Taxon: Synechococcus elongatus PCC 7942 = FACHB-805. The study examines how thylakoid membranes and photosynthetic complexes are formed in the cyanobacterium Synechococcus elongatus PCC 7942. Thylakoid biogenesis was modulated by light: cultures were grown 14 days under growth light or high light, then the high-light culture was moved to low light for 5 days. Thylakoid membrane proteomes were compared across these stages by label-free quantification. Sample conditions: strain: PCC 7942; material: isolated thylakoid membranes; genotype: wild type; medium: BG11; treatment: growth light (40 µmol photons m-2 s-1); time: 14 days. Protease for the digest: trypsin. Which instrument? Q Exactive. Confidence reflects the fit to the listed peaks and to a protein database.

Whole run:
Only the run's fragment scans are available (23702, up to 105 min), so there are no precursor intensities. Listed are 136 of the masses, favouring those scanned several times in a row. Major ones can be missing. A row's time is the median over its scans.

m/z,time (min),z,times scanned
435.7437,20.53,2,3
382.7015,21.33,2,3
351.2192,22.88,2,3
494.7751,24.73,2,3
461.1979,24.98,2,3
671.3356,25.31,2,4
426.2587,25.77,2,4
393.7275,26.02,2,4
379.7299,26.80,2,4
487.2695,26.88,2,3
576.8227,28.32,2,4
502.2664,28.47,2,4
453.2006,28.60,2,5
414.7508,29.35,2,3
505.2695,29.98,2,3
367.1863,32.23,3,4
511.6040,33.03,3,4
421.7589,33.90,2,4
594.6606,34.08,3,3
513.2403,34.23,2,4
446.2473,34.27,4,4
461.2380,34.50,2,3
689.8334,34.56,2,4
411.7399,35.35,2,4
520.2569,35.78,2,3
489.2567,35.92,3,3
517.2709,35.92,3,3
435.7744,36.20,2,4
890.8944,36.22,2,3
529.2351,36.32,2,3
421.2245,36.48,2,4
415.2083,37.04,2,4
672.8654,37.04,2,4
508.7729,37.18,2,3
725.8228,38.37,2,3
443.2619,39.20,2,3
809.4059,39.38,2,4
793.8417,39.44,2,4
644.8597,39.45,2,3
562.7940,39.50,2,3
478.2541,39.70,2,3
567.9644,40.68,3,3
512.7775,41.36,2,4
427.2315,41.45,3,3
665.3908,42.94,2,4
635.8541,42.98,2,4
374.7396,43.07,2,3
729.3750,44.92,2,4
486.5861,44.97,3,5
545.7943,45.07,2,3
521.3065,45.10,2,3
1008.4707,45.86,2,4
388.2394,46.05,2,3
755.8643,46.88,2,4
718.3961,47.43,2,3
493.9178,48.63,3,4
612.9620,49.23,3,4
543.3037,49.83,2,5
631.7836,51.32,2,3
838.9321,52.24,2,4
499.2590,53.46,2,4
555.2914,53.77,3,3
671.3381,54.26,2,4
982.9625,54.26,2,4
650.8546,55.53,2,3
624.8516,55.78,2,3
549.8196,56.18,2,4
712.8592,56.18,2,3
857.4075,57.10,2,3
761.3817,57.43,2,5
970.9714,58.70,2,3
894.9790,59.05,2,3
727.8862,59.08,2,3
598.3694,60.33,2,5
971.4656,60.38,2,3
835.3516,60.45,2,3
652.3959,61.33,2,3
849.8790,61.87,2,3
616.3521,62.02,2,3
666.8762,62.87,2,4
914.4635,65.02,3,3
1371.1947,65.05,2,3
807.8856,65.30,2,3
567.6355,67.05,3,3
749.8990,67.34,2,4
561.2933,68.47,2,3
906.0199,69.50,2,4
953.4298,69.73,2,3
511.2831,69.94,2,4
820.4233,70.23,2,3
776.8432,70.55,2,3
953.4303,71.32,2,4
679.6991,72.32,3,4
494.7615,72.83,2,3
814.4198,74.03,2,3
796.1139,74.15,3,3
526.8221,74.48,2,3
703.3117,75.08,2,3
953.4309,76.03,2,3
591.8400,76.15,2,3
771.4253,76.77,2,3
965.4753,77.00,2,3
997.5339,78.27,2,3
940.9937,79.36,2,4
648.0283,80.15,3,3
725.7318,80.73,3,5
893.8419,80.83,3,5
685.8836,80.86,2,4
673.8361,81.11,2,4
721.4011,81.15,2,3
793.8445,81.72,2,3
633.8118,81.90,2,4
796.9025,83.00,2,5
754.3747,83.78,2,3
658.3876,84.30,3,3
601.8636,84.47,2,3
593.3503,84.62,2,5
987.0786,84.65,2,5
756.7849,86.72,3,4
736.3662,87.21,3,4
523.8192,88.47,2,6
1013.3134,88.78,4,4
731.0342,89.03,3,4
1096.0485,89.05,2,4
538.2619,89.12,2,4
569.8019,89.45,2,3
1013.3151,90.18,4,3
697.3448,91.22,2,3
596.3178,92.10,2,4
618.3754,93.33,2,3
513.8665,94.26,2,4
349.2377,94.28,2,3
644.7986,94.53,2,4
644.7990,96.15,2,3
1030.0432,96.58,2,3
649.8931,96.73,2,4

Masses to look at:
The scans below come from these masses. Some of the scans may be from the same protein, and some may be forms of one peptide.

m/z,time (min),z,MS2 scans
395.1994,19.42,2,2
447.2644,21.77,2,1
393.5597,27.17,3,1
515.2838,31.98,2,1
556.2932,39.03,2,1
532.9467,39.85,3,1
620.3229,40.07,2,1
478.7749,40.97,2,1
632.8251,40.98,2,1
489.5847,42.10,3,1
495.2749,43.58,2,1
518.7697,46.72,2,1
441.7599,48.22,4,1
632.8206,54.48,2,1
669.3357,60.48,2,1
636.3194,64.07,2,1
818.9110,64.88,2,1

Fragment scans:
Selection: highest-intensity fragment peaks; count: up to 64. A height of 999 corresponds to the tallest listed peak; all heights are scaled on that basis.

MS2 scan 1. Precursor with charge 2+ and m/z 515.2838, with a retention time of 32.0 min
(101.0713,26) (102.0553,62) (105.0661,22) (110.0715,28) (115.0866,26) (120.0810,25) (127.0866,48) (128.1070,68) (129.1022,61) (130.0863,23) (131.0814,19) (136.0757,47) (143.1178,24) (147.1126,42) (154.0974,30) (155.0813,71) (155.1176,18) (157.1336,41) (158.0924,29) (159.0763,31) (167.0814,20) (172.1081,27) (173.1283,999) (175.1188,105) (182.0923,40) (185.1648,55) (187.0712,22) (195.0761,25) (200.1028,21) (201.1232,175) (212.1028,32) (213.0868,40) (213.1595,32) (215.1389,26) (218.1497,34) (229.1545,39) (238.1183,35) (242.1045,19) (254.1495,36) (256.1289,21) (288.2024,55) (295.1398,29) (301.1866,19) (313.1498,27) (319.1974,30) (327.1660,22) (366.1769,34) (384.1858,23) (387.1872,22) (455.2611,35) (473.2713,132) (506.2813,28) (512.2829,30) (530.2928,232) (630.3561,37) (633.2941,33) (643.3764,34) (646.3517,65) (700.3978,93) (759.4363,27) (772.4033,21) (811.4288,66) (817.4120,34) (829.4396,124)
Interpreted peaks: 102.06 -> imm(E); 127.09 -> int. GP-CO; 129.10 -> y1-H2O; 130.09 -> y1-NH3; 131.08 -> int. GT-CO; 147.11 -> y1; 155.08 -> int. GP; 159.08 -> int. GT; 173.13 -> a2; 187.07 -> int. EG; 201.12 -> b2; 212.10 -> int. GPG; 218.15 -> y2; 238.12 -> int. PGT-H2O; 256.13 -> int. PGT; 301.19 -> y3-H2O; 313.15 -> int. GPGT; 319.20 -> y3; 327.17 -> int. PGTA; 387.19 -> b4; 455.26 -> y5-H2O; 473.27 -> y5; 506.28 -> precursor-H2O^2; 512.28 -> y6-H2O; 530.29 -> y6; 643.38 -> y7; 700.40 -> y8; 811.43 -> y9-H2O; 829.44 -> y9
Hits:
1) SIEGIGPGTAK (99%)
Source protein: Oxalate decarboxylase (Synpcc7942_2388, Q31KK1)

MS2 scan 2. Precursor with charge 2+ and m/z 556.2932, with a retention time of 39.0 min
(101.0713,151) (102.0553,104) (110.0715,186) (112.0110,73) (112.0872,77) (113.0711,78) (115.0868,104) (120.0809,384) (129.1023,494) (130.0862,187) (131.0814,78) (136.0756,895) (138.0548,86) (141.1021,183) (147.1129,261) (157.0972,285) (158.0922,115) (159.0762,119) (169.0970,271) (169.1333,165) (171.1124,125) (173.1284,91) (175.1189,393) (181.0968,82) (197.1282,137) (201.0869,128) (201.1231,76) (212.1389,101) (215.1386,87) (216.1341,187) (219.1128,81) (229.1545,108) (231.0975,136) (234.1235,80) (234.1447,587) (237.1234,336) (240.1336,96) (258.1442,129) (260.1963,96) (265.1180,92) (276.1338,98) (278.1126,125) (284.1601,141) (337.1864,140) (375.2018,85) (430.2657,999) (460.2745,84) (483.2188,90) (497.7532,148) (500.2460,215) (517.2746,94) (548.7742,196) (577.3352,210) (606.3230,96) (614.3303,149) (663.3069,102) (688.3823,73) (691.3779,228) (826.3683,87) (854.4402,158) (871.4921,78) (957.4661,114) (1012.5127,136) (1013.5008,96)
Interpreted peaks: 120.08 -> imm(F); 129.10 -> a2; 130.09 -> y1-NH3; 131.08 -> int. GT-CO; 136.08 -> imm(Y); 147.11 -> y1; 157.10 -> b2; 159.08 -> int. GT; 169.13 -> int. PV-CO; 197.13 -> int. PV; 216.13 -> y2-H2O; 234.14 -> y2; 237.12 -> int. TY-CO; 240.13 -> b3-H2O; 258.14 -> b3; 265.12 -> int. TY; 278.11 -> int. YN; 284.16 -> int. PVS; 337.19 -> y6-H2O^2; 430.27 -> y4; 497.75 -> y9-H2O^2; 577.34 -> y5; 691.38 -> y6; 854.44 -> y7; 1012.51 -> y9
Hits:
1) VGTYNFPVSK (99%)
Source protein: Oxalate decarboxylase (Synpcc7942_2388, Q31KK1)

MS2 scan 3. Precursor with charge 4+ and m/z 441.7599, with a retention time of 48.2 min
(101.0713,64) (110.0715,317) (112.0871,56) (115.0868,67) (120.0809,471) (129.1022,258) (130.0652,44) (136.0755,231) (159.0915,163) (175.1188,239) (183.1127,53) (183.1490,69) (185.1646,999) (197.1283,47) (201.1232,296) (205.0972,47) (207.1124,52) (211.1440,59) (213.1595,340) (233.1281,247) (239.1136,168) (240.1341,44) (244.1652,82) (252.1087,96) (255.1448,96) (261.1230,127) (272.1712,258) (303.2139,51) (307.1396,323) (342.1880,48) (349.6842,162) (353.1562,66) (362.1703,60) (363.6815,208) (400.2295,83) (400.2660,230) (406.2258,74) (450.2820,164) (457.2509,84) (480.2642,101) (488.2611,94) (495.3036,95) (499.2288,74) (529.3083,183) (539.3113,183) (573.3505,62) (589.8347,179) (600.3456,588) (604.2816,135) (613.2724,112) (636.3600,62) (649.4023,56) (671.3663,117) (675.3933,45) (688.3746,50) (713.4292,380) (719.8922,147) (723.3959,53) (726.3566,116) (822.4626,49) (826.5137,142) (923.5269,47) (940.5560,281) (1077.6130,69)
Interpreted peaks: 110.07 -> imm(H); 112.09 -> imm(R-NH3); 136.08 -> imm(Y); 175.12 -> y1; 183.15 -> int. LP-CO; 185.16 -> a2; 211.14 -> int. LP; 213.16 -> b2; 233.13 -> int. PY-CO; 239.11 -> int. TH; 252.11 -> int. HN; 255.14 -> y2-NH3; 261.12 -> int. PY; 272.17 -> y2; 353.16 -> int. THN; 362.17 -> int. PYT; 400.27 -> y3; 480.26 -> y12^3; 499.23 -> int. PYTH; 529.31 -> y4; 539.31 -> y9^2; 589.83 -> y10^2; 600.35 -> y5; 613.27 -> int. PYTHN; 671.37 -> y11^2; 713.43 -> y6; 719.89 -> y12^2; 726.36 -> int. PYTHNL; 826.51 -> y7; 923.53 -> y8-NH3; 940.56 -> y8; 1077.61 -> y9
Hits:
1) IVLPYTHNLLAEKPR (99%)
Source protein: Oxalate decarboxylase (Synpcc7942_2388, Q31KK1)

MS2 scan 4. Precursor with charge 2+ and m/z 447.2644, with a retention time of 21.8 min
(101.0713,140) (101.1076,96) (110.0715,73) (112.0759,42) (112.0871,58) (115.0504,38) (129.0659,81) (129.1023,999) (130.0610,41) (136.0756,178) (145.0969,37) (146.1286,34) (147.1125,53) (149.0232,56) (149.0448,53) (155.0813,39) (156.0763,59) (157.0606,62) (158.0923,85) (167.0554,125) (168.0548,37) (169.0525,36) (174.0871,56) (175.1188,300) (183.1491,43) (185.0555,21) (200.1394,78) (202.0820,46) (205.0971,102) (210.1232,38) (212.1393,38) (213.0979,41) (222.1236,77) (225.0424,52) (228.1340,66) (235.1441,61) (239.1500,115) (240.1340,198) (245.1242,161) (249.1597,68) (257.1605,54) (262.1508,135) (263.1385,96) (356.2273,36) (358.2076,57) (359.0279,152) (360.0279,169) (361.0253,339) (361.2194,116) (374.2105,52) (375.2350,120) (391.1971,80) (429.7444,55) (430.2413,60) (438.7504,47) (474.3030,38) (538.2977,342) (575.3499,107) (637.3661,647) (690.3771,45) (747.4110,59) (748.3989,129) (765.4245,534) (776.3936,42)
Interpreted peaks: 101.07 -> imm(Q); 101.11 -> a1; 112.09 -> imm(R-NH3); 136.08 -> imm(Y); 158.09 -> y1-NH3; 175.12 -> y1; 200.14 -> int. QV-CO; 228.13 -> int. QV; 235.14 -> int. VY-CO; 239.15 -> b2-H2O; 240.13 -> b2-NH3; 245.12 -> y2-NH3; 257.16 -> b2; 262.15 -> y2; 263.14 -> int. VY; 356.23 -> b3; 358.21 -> y3-NH3; 374.21 -> y6-H2O^2; 375.24 -> y3; 391.20 -> int. QVY; 438.75 -> precursor-NH3^2; 538.30 -> y4; 637.37 -> y5; 747.41 -> y6-H2O; 748.40 -> y6-NH3; 765.42 -> y6
Hits:
1) KQVYISR (99%)
Source protein: Oxalate decarboxylase (Synpcc7942_2388, Q31KK1)
Probable co-eluting peptide: NSDTIVSR, charge 2, m/z 446.23; its peaks: 202.08 -> b2; 361.22 -> y3; 474.30 -> y4; 575.35 -> y5; 690.38 -> y6

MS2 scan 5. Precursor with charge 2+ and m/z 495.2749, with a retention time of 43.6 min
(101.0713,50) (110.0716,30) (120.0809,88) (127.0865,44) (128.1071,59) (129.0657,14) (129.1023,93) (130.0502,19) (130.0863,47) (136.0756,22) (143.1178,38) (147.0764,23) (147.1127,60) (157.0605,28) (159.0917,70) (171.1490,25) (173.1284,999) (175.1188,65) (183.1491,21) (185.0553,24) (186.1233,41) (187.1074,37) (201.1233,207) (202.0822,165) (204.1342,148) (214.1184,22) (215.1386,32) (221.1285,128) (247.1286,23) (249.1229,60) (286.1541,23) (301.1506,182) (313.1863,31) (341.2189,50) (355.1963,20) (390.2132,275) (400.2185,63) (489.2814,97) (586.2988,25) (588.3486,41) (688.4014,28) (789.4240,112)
Interpreted peaks: 129.10 -> y1-H2O; 130.09 -> y1-NH3; 147.11 -> y1; 159.09 -> imm(W); 173.13 -> a2; 186.12 -> y2-H2O; 187.11 -> y2-NH3; 201.12 -> b2; 202.08 -> int. SN; 204.13 -> y2; 214.12 -> int. NV; 286.15 -> int. VW; 301.15 -> int. SNV; 313.19 -> int. NVV; 390.21 -> y3; 400.22 -> int. SNVV; 489.28 -> y4; 588.35 -> y5; 789.42 -> y7
Hits:
1) SLSNVVWGK (99%)
Source protein: Oxalate decarboxylase (Synpcc7942_2388, Q31KK1)

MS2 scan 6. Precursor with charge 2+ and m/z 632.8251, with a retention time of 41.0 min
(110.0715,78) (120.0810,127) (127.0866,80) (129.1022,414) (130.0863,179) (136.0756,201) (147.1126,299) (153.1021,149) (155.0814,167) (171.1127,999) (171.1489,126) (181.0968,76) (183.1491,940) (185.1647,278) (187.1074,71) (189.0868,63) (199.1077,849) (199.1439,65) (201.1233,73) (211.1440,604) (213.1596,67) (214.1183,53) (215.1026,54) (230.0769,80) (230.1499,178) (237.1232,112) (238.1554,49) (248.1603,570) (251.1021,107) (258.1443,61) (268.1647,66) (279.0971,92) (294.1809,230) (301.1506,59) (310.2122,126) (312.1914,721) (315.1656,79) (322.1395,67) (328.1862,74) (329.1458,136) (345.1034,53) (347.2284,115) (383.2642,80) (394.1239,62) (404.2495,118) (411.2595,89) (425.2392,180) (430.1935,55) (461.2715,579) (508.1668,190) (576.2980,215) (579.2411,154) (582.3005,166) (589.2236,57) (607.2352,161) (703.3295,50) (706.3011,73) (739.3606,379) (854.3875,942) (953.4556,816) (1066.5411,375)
Interpreted peaks: 129.10 -> y1-H2O; 130.09 -> y1-NH3; 136.08 -> imm(Y); 147.11 -> y1; 171.11 -> a2; 181.10 -> b2-H2O; 183.15 -> int. PL-CO; 185.16 -> int. LV-CO; 187.11 -> int. VD-CO; 199.11 -> b2; 201.12 -> int. VT; 211.14 -> int. PL; 213.16 -> int. LV; 214.12 -> int. GGV; 215.10 -> int. VD; 230.08 -> int. DGG; 230.15 -> y2-H2O; 248.16 -> y2; 251.10 -> int. DY-CO; 258.14 -> int. GVT; 279.10 -> int. DY; 294.18 -> b3-H2O; 310.21 -> int. PLV; 312.19 -> b3; 315.17 -> int. GGVT; 328.19 -> int. LVD; 329.15 -> int. DGGV; 347.23 -> y3; 383.26 -> a4; 394.12 -> int. DYD; 404.25 -> y4; 411.26 -> b4; 425.24 -> int. PLVD; 461.27 -> y5; 576.30 -> y6; 582.30 -> y11^2; 703.33 -> int. PLVDYD; 739.36 -> y7; 854.39 -> y8; 953.46 -> y9; 1066.54 -> y10
Hits:
1) TPLVDYDGGVTK (99%)
Source protein: Oxalate decarboxylase (Synpcc7942_2388, Q31KK1)

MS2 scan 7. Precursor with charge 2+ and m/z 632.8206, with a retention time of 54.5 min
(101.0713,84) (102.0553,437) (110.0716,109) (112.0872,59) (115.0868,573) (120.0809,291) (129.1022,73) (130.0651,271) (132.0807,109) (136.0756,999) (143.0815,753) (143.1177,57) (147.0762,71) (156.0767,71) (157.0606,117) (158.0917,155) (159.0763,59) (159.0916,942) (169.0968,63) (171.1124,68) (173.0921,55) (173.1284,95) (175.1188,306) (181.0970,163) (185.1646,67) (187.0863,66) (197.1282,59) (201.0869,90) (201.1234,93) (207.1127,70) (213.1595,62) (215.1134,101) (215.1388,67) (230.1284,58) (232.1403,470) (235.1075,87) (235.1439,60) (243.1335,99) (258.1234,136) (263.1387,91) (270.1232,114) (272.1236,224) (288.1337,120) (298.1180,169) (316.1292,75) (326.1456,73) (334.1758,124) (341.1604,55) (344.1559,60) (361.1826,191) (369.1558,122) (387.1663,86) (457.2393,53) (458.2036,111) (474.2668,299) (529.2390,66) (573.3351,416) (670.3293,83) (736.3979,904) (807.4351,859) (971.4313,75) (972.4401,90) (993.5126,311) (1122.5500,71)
Interpreted peaks: 102.06 -> imm(E); 112.09 -> imm(R-NH3); 115.09 -> a2; 136.08 -> imm(Y); 143.08 -> b2; 158.09 -> y1-NH3; 159.09 -> imm(W); 173.09 -> int. AE-CO; 175.12 -> y1; 185.16 -> int. VI-CO; 201.09 -> int. AE; 207.11 -> int. AY-CO; 213.16 -> int. VI; 215.11 -> y2-NH3; 215.14 -> int. IE-CO; 230.13 -> int. WA-CO; 232.14 -> y2; 235.11 -> int. AY; 235.14 -> int. YV-CO; 243.13 -> int. IE; 258.12 -> int. WA; 263.14 -> int. YV; 272.12 -> b3; 288.13 -> int. EW-CO; 298.12 -> int. EW-H2O; 316.13 -> int. EW; 334.18 -> int. AYV; 344.16 -> y3-NH3; 361.18 -> y3; 369.16 -> int. AEW-H2O; 387.17 -> int. AEW; 457.24 -> y4-NH3; 458.20 -> b4; 474.27 -> y4; 529.24 -> b5; 573.34 -> y5; 736.40 -> y6; 807.44 -> y7; 993.51 -> y8; 1122.55 -> y9
Hits:
1) AAEWAYVIEGR (99%)
Source protein: Oxalate decarboxylase (Synpcc7942_2388, Q31KK1)

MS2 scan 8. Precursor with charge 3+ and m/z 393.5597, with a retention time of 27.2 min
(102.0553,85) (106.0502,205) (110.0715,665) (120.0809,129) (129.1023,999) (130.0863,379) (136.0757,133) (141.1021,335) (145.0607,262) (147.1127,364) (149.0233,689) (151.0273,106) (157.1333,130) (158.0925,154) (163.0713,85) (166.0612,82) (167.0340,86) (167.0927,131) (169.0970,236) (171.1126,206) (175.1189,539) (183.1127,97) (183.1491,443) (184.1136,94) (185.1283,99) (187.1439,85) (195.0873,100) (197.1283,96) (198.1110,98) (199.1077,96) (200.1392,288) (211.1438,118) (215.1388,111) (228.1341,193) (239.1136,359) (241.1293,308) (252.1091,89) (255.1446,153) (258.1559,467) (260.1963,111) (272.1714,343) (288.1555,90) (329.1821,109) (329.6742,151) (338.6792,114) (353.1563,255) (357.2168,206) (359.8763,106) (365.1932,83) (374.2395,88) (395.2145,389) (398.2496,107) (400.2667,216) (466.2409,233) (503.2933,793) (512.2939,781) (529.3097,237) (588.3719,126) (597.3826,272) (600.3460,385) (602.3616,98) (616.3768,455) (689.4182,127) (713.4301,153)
Compared with scan 3, the neutral mass is about 585.35 Da lighter. Shared peaks include that scan's y1, y2, y3, y4, y5 and y6.
Interpreted peaks: 102.06 -> imm(E); 110.07 -> imm(H); 158.09 -> y1-NH3; 175.12 -> y1; 239.11 -> b2; 255.14 -> y2-NH3; 272.17 -> y2; 329.18 -> int. AEK; 353.16 -> b3; 357.22 -> y6^2; 359.88 -> y9^3; 365.19 -> int. HNL; 400.27 -> y3; 466.24 -> b4; 529.31 -> y4; 600.35 -> y5; 713.43 -> y6
Hits:
1) THNLLAEKPR (99%)
Source protein: Oxalate decarboxylase (Synpcc7942_2388, Q31KK1)

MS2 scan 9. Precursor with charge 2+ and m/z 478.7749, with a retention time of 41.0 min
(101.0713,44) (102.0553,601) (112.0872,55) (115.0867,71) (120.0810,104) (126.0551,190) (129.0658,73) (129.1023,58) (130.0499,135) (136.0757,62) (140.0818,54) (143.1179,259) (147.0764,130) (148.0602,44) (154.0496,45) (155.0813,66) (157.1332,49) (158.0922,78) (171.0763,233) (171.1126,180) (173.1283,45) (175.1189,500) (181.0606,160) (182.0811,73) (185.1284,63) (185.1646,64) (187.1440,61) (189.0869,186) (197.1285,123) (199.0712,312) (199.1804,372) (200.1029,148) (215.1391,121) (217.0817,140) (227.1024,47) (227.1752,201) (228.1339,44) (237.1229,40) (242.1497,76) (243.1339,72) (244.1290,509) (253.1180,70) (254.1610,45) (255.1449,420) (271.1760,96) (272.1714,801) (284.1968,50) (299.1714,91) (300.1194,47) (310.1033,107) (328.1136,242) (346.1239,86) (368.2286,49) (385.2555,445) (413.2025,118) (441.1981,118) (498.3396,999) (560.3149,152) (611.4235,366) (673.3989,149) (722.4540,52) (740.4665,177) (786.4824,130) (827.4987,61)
Interpreted peaks: 102.06 -> a1; 112.09 -> imm(R-NH3); 158.09 -> y1-NH3; 175.12 -> y1; 189.09 -> a2; 199.07 -> b2-H2O; 199.18 -> int. IL-CO; 215.14 -> int. EI-CO; 217.08 -> b2; 227.18 -> int. IL; 243.13 -> int. EI; 254.16 -> y2-H2O; 255.14 -> y2-NH3; 272.17 -> y2; 328.11 -> b3-H2O; 346.12 -> b3; 368.23 -> y3-NH3; 385.26 -> y3; 441.20 -> b4-H2O; 498.34 -> y4; 611.42 -> y5; 722.45 -> y6-H2O; 740.47 -> y6; 827.50 -> y7
Hits:
1) ESEILIPR (99%)
Source protein: Oxalate decarboxylase (Synpcc7942_2388, Q31KK1)

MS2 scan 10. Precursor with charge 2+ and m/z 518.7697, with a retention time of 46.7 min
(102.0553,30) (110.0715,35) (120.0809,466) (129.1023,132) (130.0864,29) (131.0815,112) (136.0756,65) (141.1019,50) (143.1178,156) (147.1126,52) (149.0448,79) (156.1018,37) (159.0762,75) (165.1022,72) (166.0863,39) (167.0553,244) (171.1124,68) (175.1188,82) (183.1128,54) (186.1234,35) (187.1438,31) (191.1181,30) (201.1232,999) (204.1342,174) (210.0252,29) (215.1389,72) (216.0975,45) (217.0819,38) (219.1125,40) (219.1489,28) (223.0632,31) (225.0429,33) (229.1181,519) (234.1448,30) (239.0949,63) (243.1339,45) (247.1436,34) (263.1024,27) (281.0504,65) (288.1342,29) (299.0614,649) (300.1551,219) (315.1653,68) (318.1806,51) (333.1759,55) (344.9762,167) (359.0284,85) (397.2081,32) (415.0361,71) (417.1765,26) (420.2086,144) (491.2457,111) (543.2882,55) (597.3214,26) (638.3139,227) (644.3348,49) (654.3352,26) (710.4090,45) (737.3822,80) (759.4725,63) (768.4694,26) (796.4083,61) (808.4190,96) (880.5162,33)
Interpreted peaks: 102.06 -> imm(E); 120.08 -> imm(F); 129.10 -> y1-H2O; 130.09 -> y1-NH3; 131.08 -> int. AS-CO; 143.12 -> int. AV-CO; 147.11 -> y1; 159.08 -> int. AS; 171.11 -> int. AV; 186.12 -> y2-H2O; 191.12 -> int. FA-CO; 201.12 -> a2; 204.13 -> y2; 217.08 -> int. SE; 219.11 -> int. FA; 219.15 -> int. VF-CO; 229.12 -> b2; 247.14 -> int. VF; 300.16 -> b3; 315.17 -> y3-H2O; 318.18 -> int. AVF; 333.18 -> y3; 420.21 -> y4; 491.25 -> y5; 638.31 -> y6; 737.38 -> y7; 808.42 -> y8
Hits:
1) DLAVFASEGK (99%)
Source protein: Oxalate decarboxylase (Synpcc7942_2388, Q31KK1)

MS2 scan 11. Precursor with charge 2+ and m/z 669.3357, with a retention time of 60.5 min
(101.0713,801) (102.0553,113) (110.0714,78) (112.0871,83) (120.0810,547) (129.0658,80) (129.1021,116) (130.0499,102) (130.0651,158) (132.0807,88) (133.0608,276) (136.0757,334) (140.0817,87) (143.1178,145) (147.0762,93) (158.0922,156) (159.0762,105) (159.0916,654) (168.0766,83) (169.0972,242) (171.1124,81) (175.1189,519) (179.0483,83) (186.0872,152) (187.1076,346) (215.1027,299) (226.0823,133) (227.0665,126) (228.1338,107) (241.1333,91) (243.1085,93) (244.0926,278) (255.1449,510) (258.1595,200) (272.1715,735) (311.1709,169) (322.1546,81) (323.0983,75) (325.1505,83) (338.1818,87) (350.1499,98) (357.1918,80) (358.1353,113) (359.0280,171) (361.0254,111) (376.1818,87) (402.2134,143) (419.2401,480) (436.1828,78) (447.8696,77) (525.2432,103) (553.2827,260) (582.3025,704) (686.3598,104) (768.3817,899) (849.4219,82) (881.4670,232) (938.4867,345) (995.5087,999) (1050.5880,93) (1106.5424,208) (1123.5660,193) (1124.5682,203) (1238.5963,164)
Interpreted peaks: 101.07 -> imm(Q); 112.09 -> imm(R-NH3); 120.08 -> imm(F); 136.08 -> imm(Y); 143.12 -> int. GL-CO; 158.09 -> y1-NH3; 159.09 -> imm(W); 171.11 -> int. GL; 175.12 -> y1; 186.09 -> int. QG; 187.11 -> a2; 215.10 -> b2; 228.13 -> int. GGL; 243.11 -> int. QGG; 244.09 -> int. DQ; 255.14 -> y2-NH3; 272.17 -> y2; 322.15 -> int. WY-CO; 325.15 -> b3-H2O; 350.15 -> int. WY; 357.19 -> int. GLW; 358.14 -> int. DQGG; 376.18 -> y5-NH3^2; 402.21 -> y3-NH3; 419.24 -> y3; 582.30 -> y4; 768.38 -> y5; 881.47 -> y6; 938.49 -> y7; 995.51 -> y8; 1106.54 -> y9-NH3; 1123.57 -> y9; 1124.57 -> y9 M+1; 1238.60 -> y10
Hits:
1) VDQGGLWYFPR (99%)
Source protein: Oxalate decarboxylase (Synpcc7942_2388, Q31KK1)

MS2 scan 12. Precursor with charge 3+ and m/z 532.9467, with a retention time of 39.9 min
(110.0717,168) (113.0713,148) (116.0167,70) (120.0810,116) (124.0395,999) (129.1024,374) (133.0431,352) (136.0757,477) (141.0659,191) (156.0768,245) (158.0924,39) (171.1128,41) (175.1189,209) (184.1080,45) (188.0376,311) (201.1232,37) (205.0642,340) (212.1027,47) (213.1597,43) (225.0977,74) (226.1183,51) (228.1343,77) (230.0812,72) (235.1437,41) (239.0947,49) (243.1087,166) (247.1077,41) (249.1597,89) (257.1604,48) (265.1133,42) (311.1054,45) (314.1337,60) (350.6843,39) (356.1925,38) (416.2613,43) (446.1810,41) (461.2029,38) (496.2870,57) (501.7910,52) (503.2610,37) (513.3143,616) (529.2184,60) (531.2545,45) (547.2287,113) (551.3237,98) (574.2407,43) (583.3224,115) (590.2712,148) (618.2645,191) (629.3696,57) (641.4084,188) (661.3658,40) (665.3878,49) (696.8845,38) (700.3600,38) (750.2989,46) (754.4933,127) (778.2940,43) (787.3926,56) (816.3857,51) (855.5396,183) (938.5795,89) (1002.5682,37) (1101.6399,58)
Interpreted peaks: 136.08 -> imm(Y); 141.07 -> b2-CH4SO; 158.09 -> y1-NH3; 175.12 -> y1; 205.06 -> b2; 212.10 -> b3-CH4SO; 226.12 -> int. PGA; 228.13 -> int. AGV; 257.16 -> y5^2; 416.26 -> y4; 496.29 -> y5-NH3; 501.79 -> y9^2; 513.31 -> y5; 531.25 -> b6-CH4SO; 551.32 -> y10-CH4SO^2; 583.32 -> y10^2; 629.37 -> y12-CH4SO^2; 641.41 -> y6; 661.37 -> y12^2; 696.88 -> y13^2; 754.49 -> y7; 855.54 -> y8; 938.58 -> y9-CH4SO; 1002.57 -> y9; 1101.64 -> y10-CH4SO
Hits:
1) GM(+15.99)AGVYM(+15.99)TLKPGAIR (99%)
Source protein: Oxalate decarboxylase (Synpcc7942_2388, Q31KK1)

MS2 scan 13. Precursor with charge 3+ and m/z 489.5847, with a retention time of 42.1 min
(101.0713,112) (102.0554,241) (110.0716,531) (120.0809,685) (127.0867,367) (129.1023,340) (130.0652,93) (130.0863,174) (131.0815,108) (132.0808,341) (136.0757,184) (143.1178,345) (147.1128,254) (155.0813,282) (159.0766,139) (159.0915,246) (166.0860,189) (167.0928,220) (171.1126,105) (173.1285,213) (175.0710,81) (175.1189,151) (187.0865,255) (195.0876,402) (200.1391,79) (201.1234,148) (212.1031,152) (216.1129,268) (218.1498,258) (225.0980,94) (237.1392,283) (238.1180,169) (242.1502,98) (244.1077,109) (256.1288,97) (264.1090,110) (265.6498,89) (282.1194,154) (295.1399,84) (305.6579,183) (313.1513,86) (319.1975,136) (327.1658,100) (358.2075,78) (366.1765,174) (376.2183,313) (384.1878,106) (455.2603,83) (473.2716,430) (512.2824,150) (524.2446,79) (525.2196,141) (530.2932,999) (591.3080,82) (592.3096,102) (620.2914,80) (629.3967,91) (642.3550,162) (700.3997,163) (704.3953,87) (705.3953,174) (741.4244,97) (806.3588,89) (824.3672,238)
Compared with scan 1, the neutral mass is about 437.18 Da heavier. The peaks in common include that scan's y1, y2, y3, y5, y6 and y8. Moved by the same mass: scan 1's b4 to 824.37 (b8 here).
Interpreted peaks: 102.06 -> imm(E); 110.07 -> imm(H); 127.09 -> int. GP-CO; 129.10 -> y1-H2O; 130.09 -> y1-NH3; 131.08 -> int. GT-CO; 143.12 -> int. GI-CO; 147.11 -> y1; 155.08 -> int. GP; 159.08 -> int. GT; 159.09 -> imm(W); 167.09 -> int. GH-CO; 171.11 -> int. GI; 195.09 -> int. GH; 200.14 -> y2-H2O; 201.12 -> y2-NH3; 212.10 -> int. GPG; 216.11 -> a2; 218.15 -> y2; 225.10 -> int. HS; 237.14 -> y5^2; 238.12 -> int. PGT-H2O; 244.11 -> b2; 256.13 -> int. PGT; 264.11 -> int. GHS-H2O; 265.65 -> y6^2; 282.12 -> int. GHS; 313.15 -> int. GPGT; 319.20 -> y3; 327.17 -> int. PGTA; 358.21 -> y4-H2O; 376.22 -> y4; 455.26 -> y5-H2O; 473.27 -> y5; 512.28 -> y6-H2O; 525.22 -> b5; 530.29 -> y6; 620.29 -> b6-H2O; 700.40 -> y8; 806.36 -> b8-H2O; 824.37 -> b8
Hits:
1) GWGHSIEGIGPGTAK (99%)
Source protein: Oxalate decarboxylase (Synpcc7942_2388, Q31KK1)

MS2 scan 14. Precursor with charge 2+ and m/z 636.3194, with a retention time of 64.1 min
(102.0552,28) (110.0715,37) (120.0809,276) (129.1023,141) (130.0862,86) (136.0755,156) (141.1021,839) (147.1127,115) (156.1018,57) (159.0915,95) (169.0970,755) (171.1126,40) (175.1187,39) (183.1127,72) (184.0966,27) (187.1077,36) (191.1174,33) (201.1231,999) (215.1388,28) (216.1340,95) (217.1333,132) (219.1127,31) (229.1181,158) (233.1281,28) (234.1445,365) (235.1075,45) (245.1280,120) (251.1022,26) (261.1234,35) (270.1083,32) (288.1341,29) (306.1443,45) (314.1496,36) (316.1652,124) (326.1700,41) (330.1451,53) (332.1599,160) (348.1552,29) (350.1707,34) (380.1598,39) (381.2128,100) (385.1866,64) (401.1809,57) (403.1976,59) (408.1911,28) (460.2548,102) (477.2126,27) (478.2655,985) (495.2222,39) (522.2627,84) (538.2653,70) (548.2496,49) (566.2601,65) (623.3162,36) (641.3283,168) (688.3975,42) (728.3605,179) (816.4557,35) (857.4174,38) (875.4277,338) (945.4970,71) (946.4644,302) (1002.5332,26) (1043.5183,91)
Interpreted peaks: 120.08 -> imm(F); 129.10 -> y1-H2O; 130.09 -> y1-NH3; 136.08 -> imm(Y); 141.10 -> int. PA-CO; 147.11 -> y1; 169.10 -> int. PA; 191.12 -> int. AF-CO; 201.12 -> a2; 216.13 -> y2-H2O; 217.13 -> int. PF-CO; 219.11 -> int. AF; 229.12 -> b2; 233.13 -> int. YP-CO; 234.14 -> y2; 235.11 -> int. FS; 245.13 -> int. PF; 251.10 -> int. SY; 261.12 -> int. YP; 288.13 -> int. AFS-H2O; 306.14 -> int. AFS; 314.15 -> int. PFS-H2O; 316.17 -> int. PAF; 326.17 -> b3; 330.15 -> int. SYP-H2O; 332.16 -> int. PFS; 348.16 -> int. SYP; 381.21 -> y3; 403.20 -> int. PAFS; 408.19 -> int. YPF; 460.25 -> y4-H2O; 478.27 -> y4; 495.22 -> int. FSYP; 522.26 -> y9^2; 566.26 -> int. PAFSY; 623.32 -> y5-H2O; 641.33 -> y5; 728.36 -> y6; 857.42 -> y7-H2O; 875.43 -> y7; 946.46 -> y8; 1043.52 -> y9
Hits:
1) DLPAFSYPFSK (99%)
Source protein: Oxalate decarboxylase (Synpcc7942_2388, Q31KK1)

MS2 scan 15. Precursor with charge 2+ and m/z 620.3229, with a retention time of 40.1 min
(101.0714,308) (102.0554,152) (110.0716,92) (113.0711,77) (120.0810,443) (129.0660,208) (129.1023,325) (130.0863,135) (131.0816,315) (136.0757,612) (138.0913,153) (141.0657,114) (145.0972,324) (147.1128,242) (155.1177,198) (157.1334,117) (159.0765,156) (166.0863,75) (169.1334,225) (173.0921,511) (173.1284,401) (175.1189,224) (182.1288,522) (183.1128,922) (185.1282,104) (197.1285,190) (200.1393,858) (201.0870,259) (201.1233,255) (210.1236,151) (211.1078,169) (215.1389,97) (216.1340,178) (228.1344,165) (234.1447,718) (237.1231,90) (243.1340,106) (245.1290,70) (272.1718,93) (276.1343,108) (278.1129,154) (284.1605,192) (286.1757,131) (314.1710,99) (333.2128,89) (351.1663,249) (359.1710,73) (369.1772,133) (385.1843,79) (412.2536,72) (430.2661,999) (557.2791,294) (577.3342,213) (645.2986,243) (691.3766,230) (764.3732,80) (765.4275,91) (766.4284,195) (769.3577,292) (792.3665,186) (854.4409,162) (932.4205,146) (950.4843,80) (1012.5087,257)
Compared with scan 2, this peptide measures about 128.06 Da heavier. The peaks in common include scan 2's y1, y2, y4, y5, y6, y7 and y9.
Interpreted peaks: 101.07 -> a1; 120.08 -> imm(F); 129.10 -> y1-H2O; 130.09 -> y1-NH3; 131.08 -> int. GT-CO; 136.08 -> imm(Y); 141.07 -> int. GT-H2O; 147.11 -> y1; 159.08 -> int. GT; 169.13 -> int. PV-CO; 197.13 -> int. PV; 200.14 -> a2; 210.12 -> b2-H2O; 211.11 -> b2-NH3; 216.13 -> y2-H2O; 228.13 -> b2; 234.14 -> y2; 245.13 -> int. FP; 278.11 -> int. YN; 284.16 -> int. PVS; 333.21 -> y3; 359.17 -> int. NFP; 369.18 -> b4-NH3; 412.25 -> y4-H2O; 430.27 -> y4; 577.33 -> y5; 645.30 -> b6-H2O; 691.38 -> y6; 792.37 -> b7-H2O; 854.44 -> y7; 1012.51 -> y9
Hits:
1) QVGTYNFPVSK (99%)
Source protein: Oxalate decarboxylase (Synpcc7942_2388, Q31KK1)

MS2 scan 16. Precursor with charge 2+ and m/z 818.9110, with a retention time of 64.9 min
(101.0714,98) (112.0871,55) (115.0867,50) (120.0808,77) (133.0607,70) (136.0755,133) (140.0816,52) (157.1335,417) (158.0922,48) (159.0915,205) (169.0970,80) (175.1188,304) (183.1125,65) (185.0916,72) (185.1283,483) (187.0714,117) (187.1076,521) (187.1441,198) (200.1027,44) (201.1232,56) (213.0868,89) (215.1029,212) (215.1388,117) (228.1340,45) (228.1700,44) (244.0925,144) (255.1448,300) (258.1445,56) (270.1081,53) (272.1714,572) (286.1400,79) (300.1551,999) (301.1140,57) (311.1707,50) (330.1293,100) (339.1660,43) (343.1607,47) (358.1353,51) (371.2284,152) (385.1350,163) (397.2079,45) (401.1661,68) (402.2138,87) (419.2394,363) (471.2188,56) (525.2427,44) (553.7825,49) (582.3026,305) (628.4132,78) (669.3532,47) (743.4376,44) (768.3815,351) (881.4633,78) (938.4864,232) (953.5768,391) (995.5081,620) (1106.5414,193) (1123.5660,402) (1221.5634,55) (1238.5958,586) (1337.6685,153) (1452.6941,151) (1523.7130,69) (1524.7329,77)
Compared with scan 11, this peptide measures about 299.15 Da heavier. The peaks in common include that scan's y3, y4, y5, y6, y7, y8, y9 and y10.
Interpreted peaks: 101.07 -> imm(Q); 112.09 -> imm(R-NH3); 120.08 -> imm(F); 136.08 -> imm(Y); 157.13 -> a2; 158.09 -> y1-NH3; 159.09 -> imm(W); 175.12 -> y1; 185.13 -> b2; 187.07 -> int. AD; 187.11 -> int. DV-CO; 215.10 -> int. DV; 228.13 -> int. GGL; 244.09 -> int. DQ; 255.14 -> y2-NH3; 272.17 -> y2; 286.14 -> int. ADV; 300.16 -> b3; 301.11 -> int. DQG; 330.13 -> int. DVD; 343.16 -> int. VDQ; 358.14 -> int. DQGG; 401.17 -> int. ADVD; 402.21 -> y3-NH3; 419.24 -> y3; 582.30 -> y4; 768.38 -> y5; 881.46 -> y6; 938.49 -> y7; 995.51 -> y8; 1106.54 -> y9-NH3; 1123.57 -> y9; 1221.56 -> y10-NH3; 1238.60 -> y10; 1337.67 -> y11; 1452.69 -> y12; 1523.71 -> y13
Hits:
1) IADVDQGGLWYFPR (99%)
Source protein: Oxalate decarboxylase (Synpcc7942_2388, Q31KK1)

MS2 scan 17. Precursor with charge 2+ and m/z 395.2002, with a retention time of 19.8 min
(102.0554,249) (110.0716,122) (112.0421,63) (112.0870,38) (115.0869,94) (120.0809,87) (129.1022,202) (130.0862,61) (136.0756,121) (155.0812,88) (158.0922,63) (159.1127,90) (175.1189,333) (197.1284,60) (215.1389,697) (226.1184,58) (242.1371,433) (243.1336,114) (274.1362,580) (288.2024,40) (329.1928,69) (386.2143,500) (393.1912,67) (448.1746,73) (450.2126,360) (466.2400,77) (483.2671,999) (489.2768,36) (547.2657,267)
Interpreted peaks: 102.06 -> imm(E); 112.09 -> imm(R-NH3); 155.08 -> int. PG; 158.09 -> y1-NH3; 175.12 -> y1; 215.14 -> a2; 226.12 -> int. PGA; 242.14 -> y5-CH4SO^2; 243.13 -> b2; 274.14 -> y5^2; 329.19 -> y3-CH4SO; 386.21 -> y4-CH4SO; 393.19 -> y3; 450.21 -> y4; 483.27 -> y5-CH4SO; 547.27 -> y5
Hits:
1) LEPGAM(+15.99)R (70%)
Source protein: Oxalate decarboxylase (Synpcc7942_2388, Q31KK1), if the peptide is right

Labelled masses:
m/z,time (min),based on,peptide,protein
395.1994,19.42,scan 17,LEPGAM(+15.99)R (uncertain),"Oxalate decarboxylase (Q31KK1), if the peptide is right"
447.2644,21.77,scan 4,KQVYISR,Oxalate decarboxylase (Q31KK1)
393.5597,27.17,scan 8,THNLLAEKPR,Oxalate decarboxylase (Q31KK1)
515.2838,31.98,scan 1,SIEGIGPGTAK,Oxalate decarboxylase (Q31KK1)
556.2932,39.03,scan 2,VGTYNFPVSK,Oxalate decarboxylase (Q31KK1)
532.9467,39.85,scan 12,GM(+15.99)AGVYM(+15.99)TLKPGAIR,Oxalate decarboxylase (Q31KK1)
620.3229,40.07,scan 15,QVGTYNFPVSK,Oxalate decarboxylase (Q31KK1)
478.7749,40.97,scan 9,ESEILIPR,Oxalate decarboxylase (Q31KK1)
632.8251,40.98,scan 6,TPLVDYDGGVTK,Oxalate decarboxylase (Q31KK1)
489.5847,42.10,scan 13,GWGHSIEGIGPGTAK,Oxalate decarboxylase (Q31KK1)
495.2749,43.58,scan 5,SLSNVVWGK,Oxalate decarboxylase (Q31KK1)
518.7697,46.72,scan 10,DLAVFASEGK,Oxalate decarboxylase (Q31KK1)
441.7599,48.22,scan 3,IVLPYTHNLLAEKPR,Oxalate decarboxylase (Q31KK1)
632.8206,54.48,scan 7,AAEWAYVIEGR,Oxalate decarboxylase (Q31KK1)
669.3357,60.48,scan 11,VDQGGLWYFPR,Oxalate decarboxylase (Q31KK1)
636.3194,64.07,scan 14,DLPAFSYPFSK,Oxalate decarboxylase (Q31KK1)
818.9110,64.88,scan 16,IADVDQGGLWYFPR,Oxalate decarboxylase (Q31KK1)

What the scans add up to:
- Scans 1, 2, 3, 4, 5, 6, 7, 8, 9, 10, 11, 12, 13, 14, 15 and 16: 16 peptides of Oxalate decarboxylase (Synpcc7942_2388, Q31KK1). These scans cover residues 37-94, 102-112, 126-154, 201-207, 228-242, 297-306 and 381-388 of its 389 residues. Scan 17 may belong here too.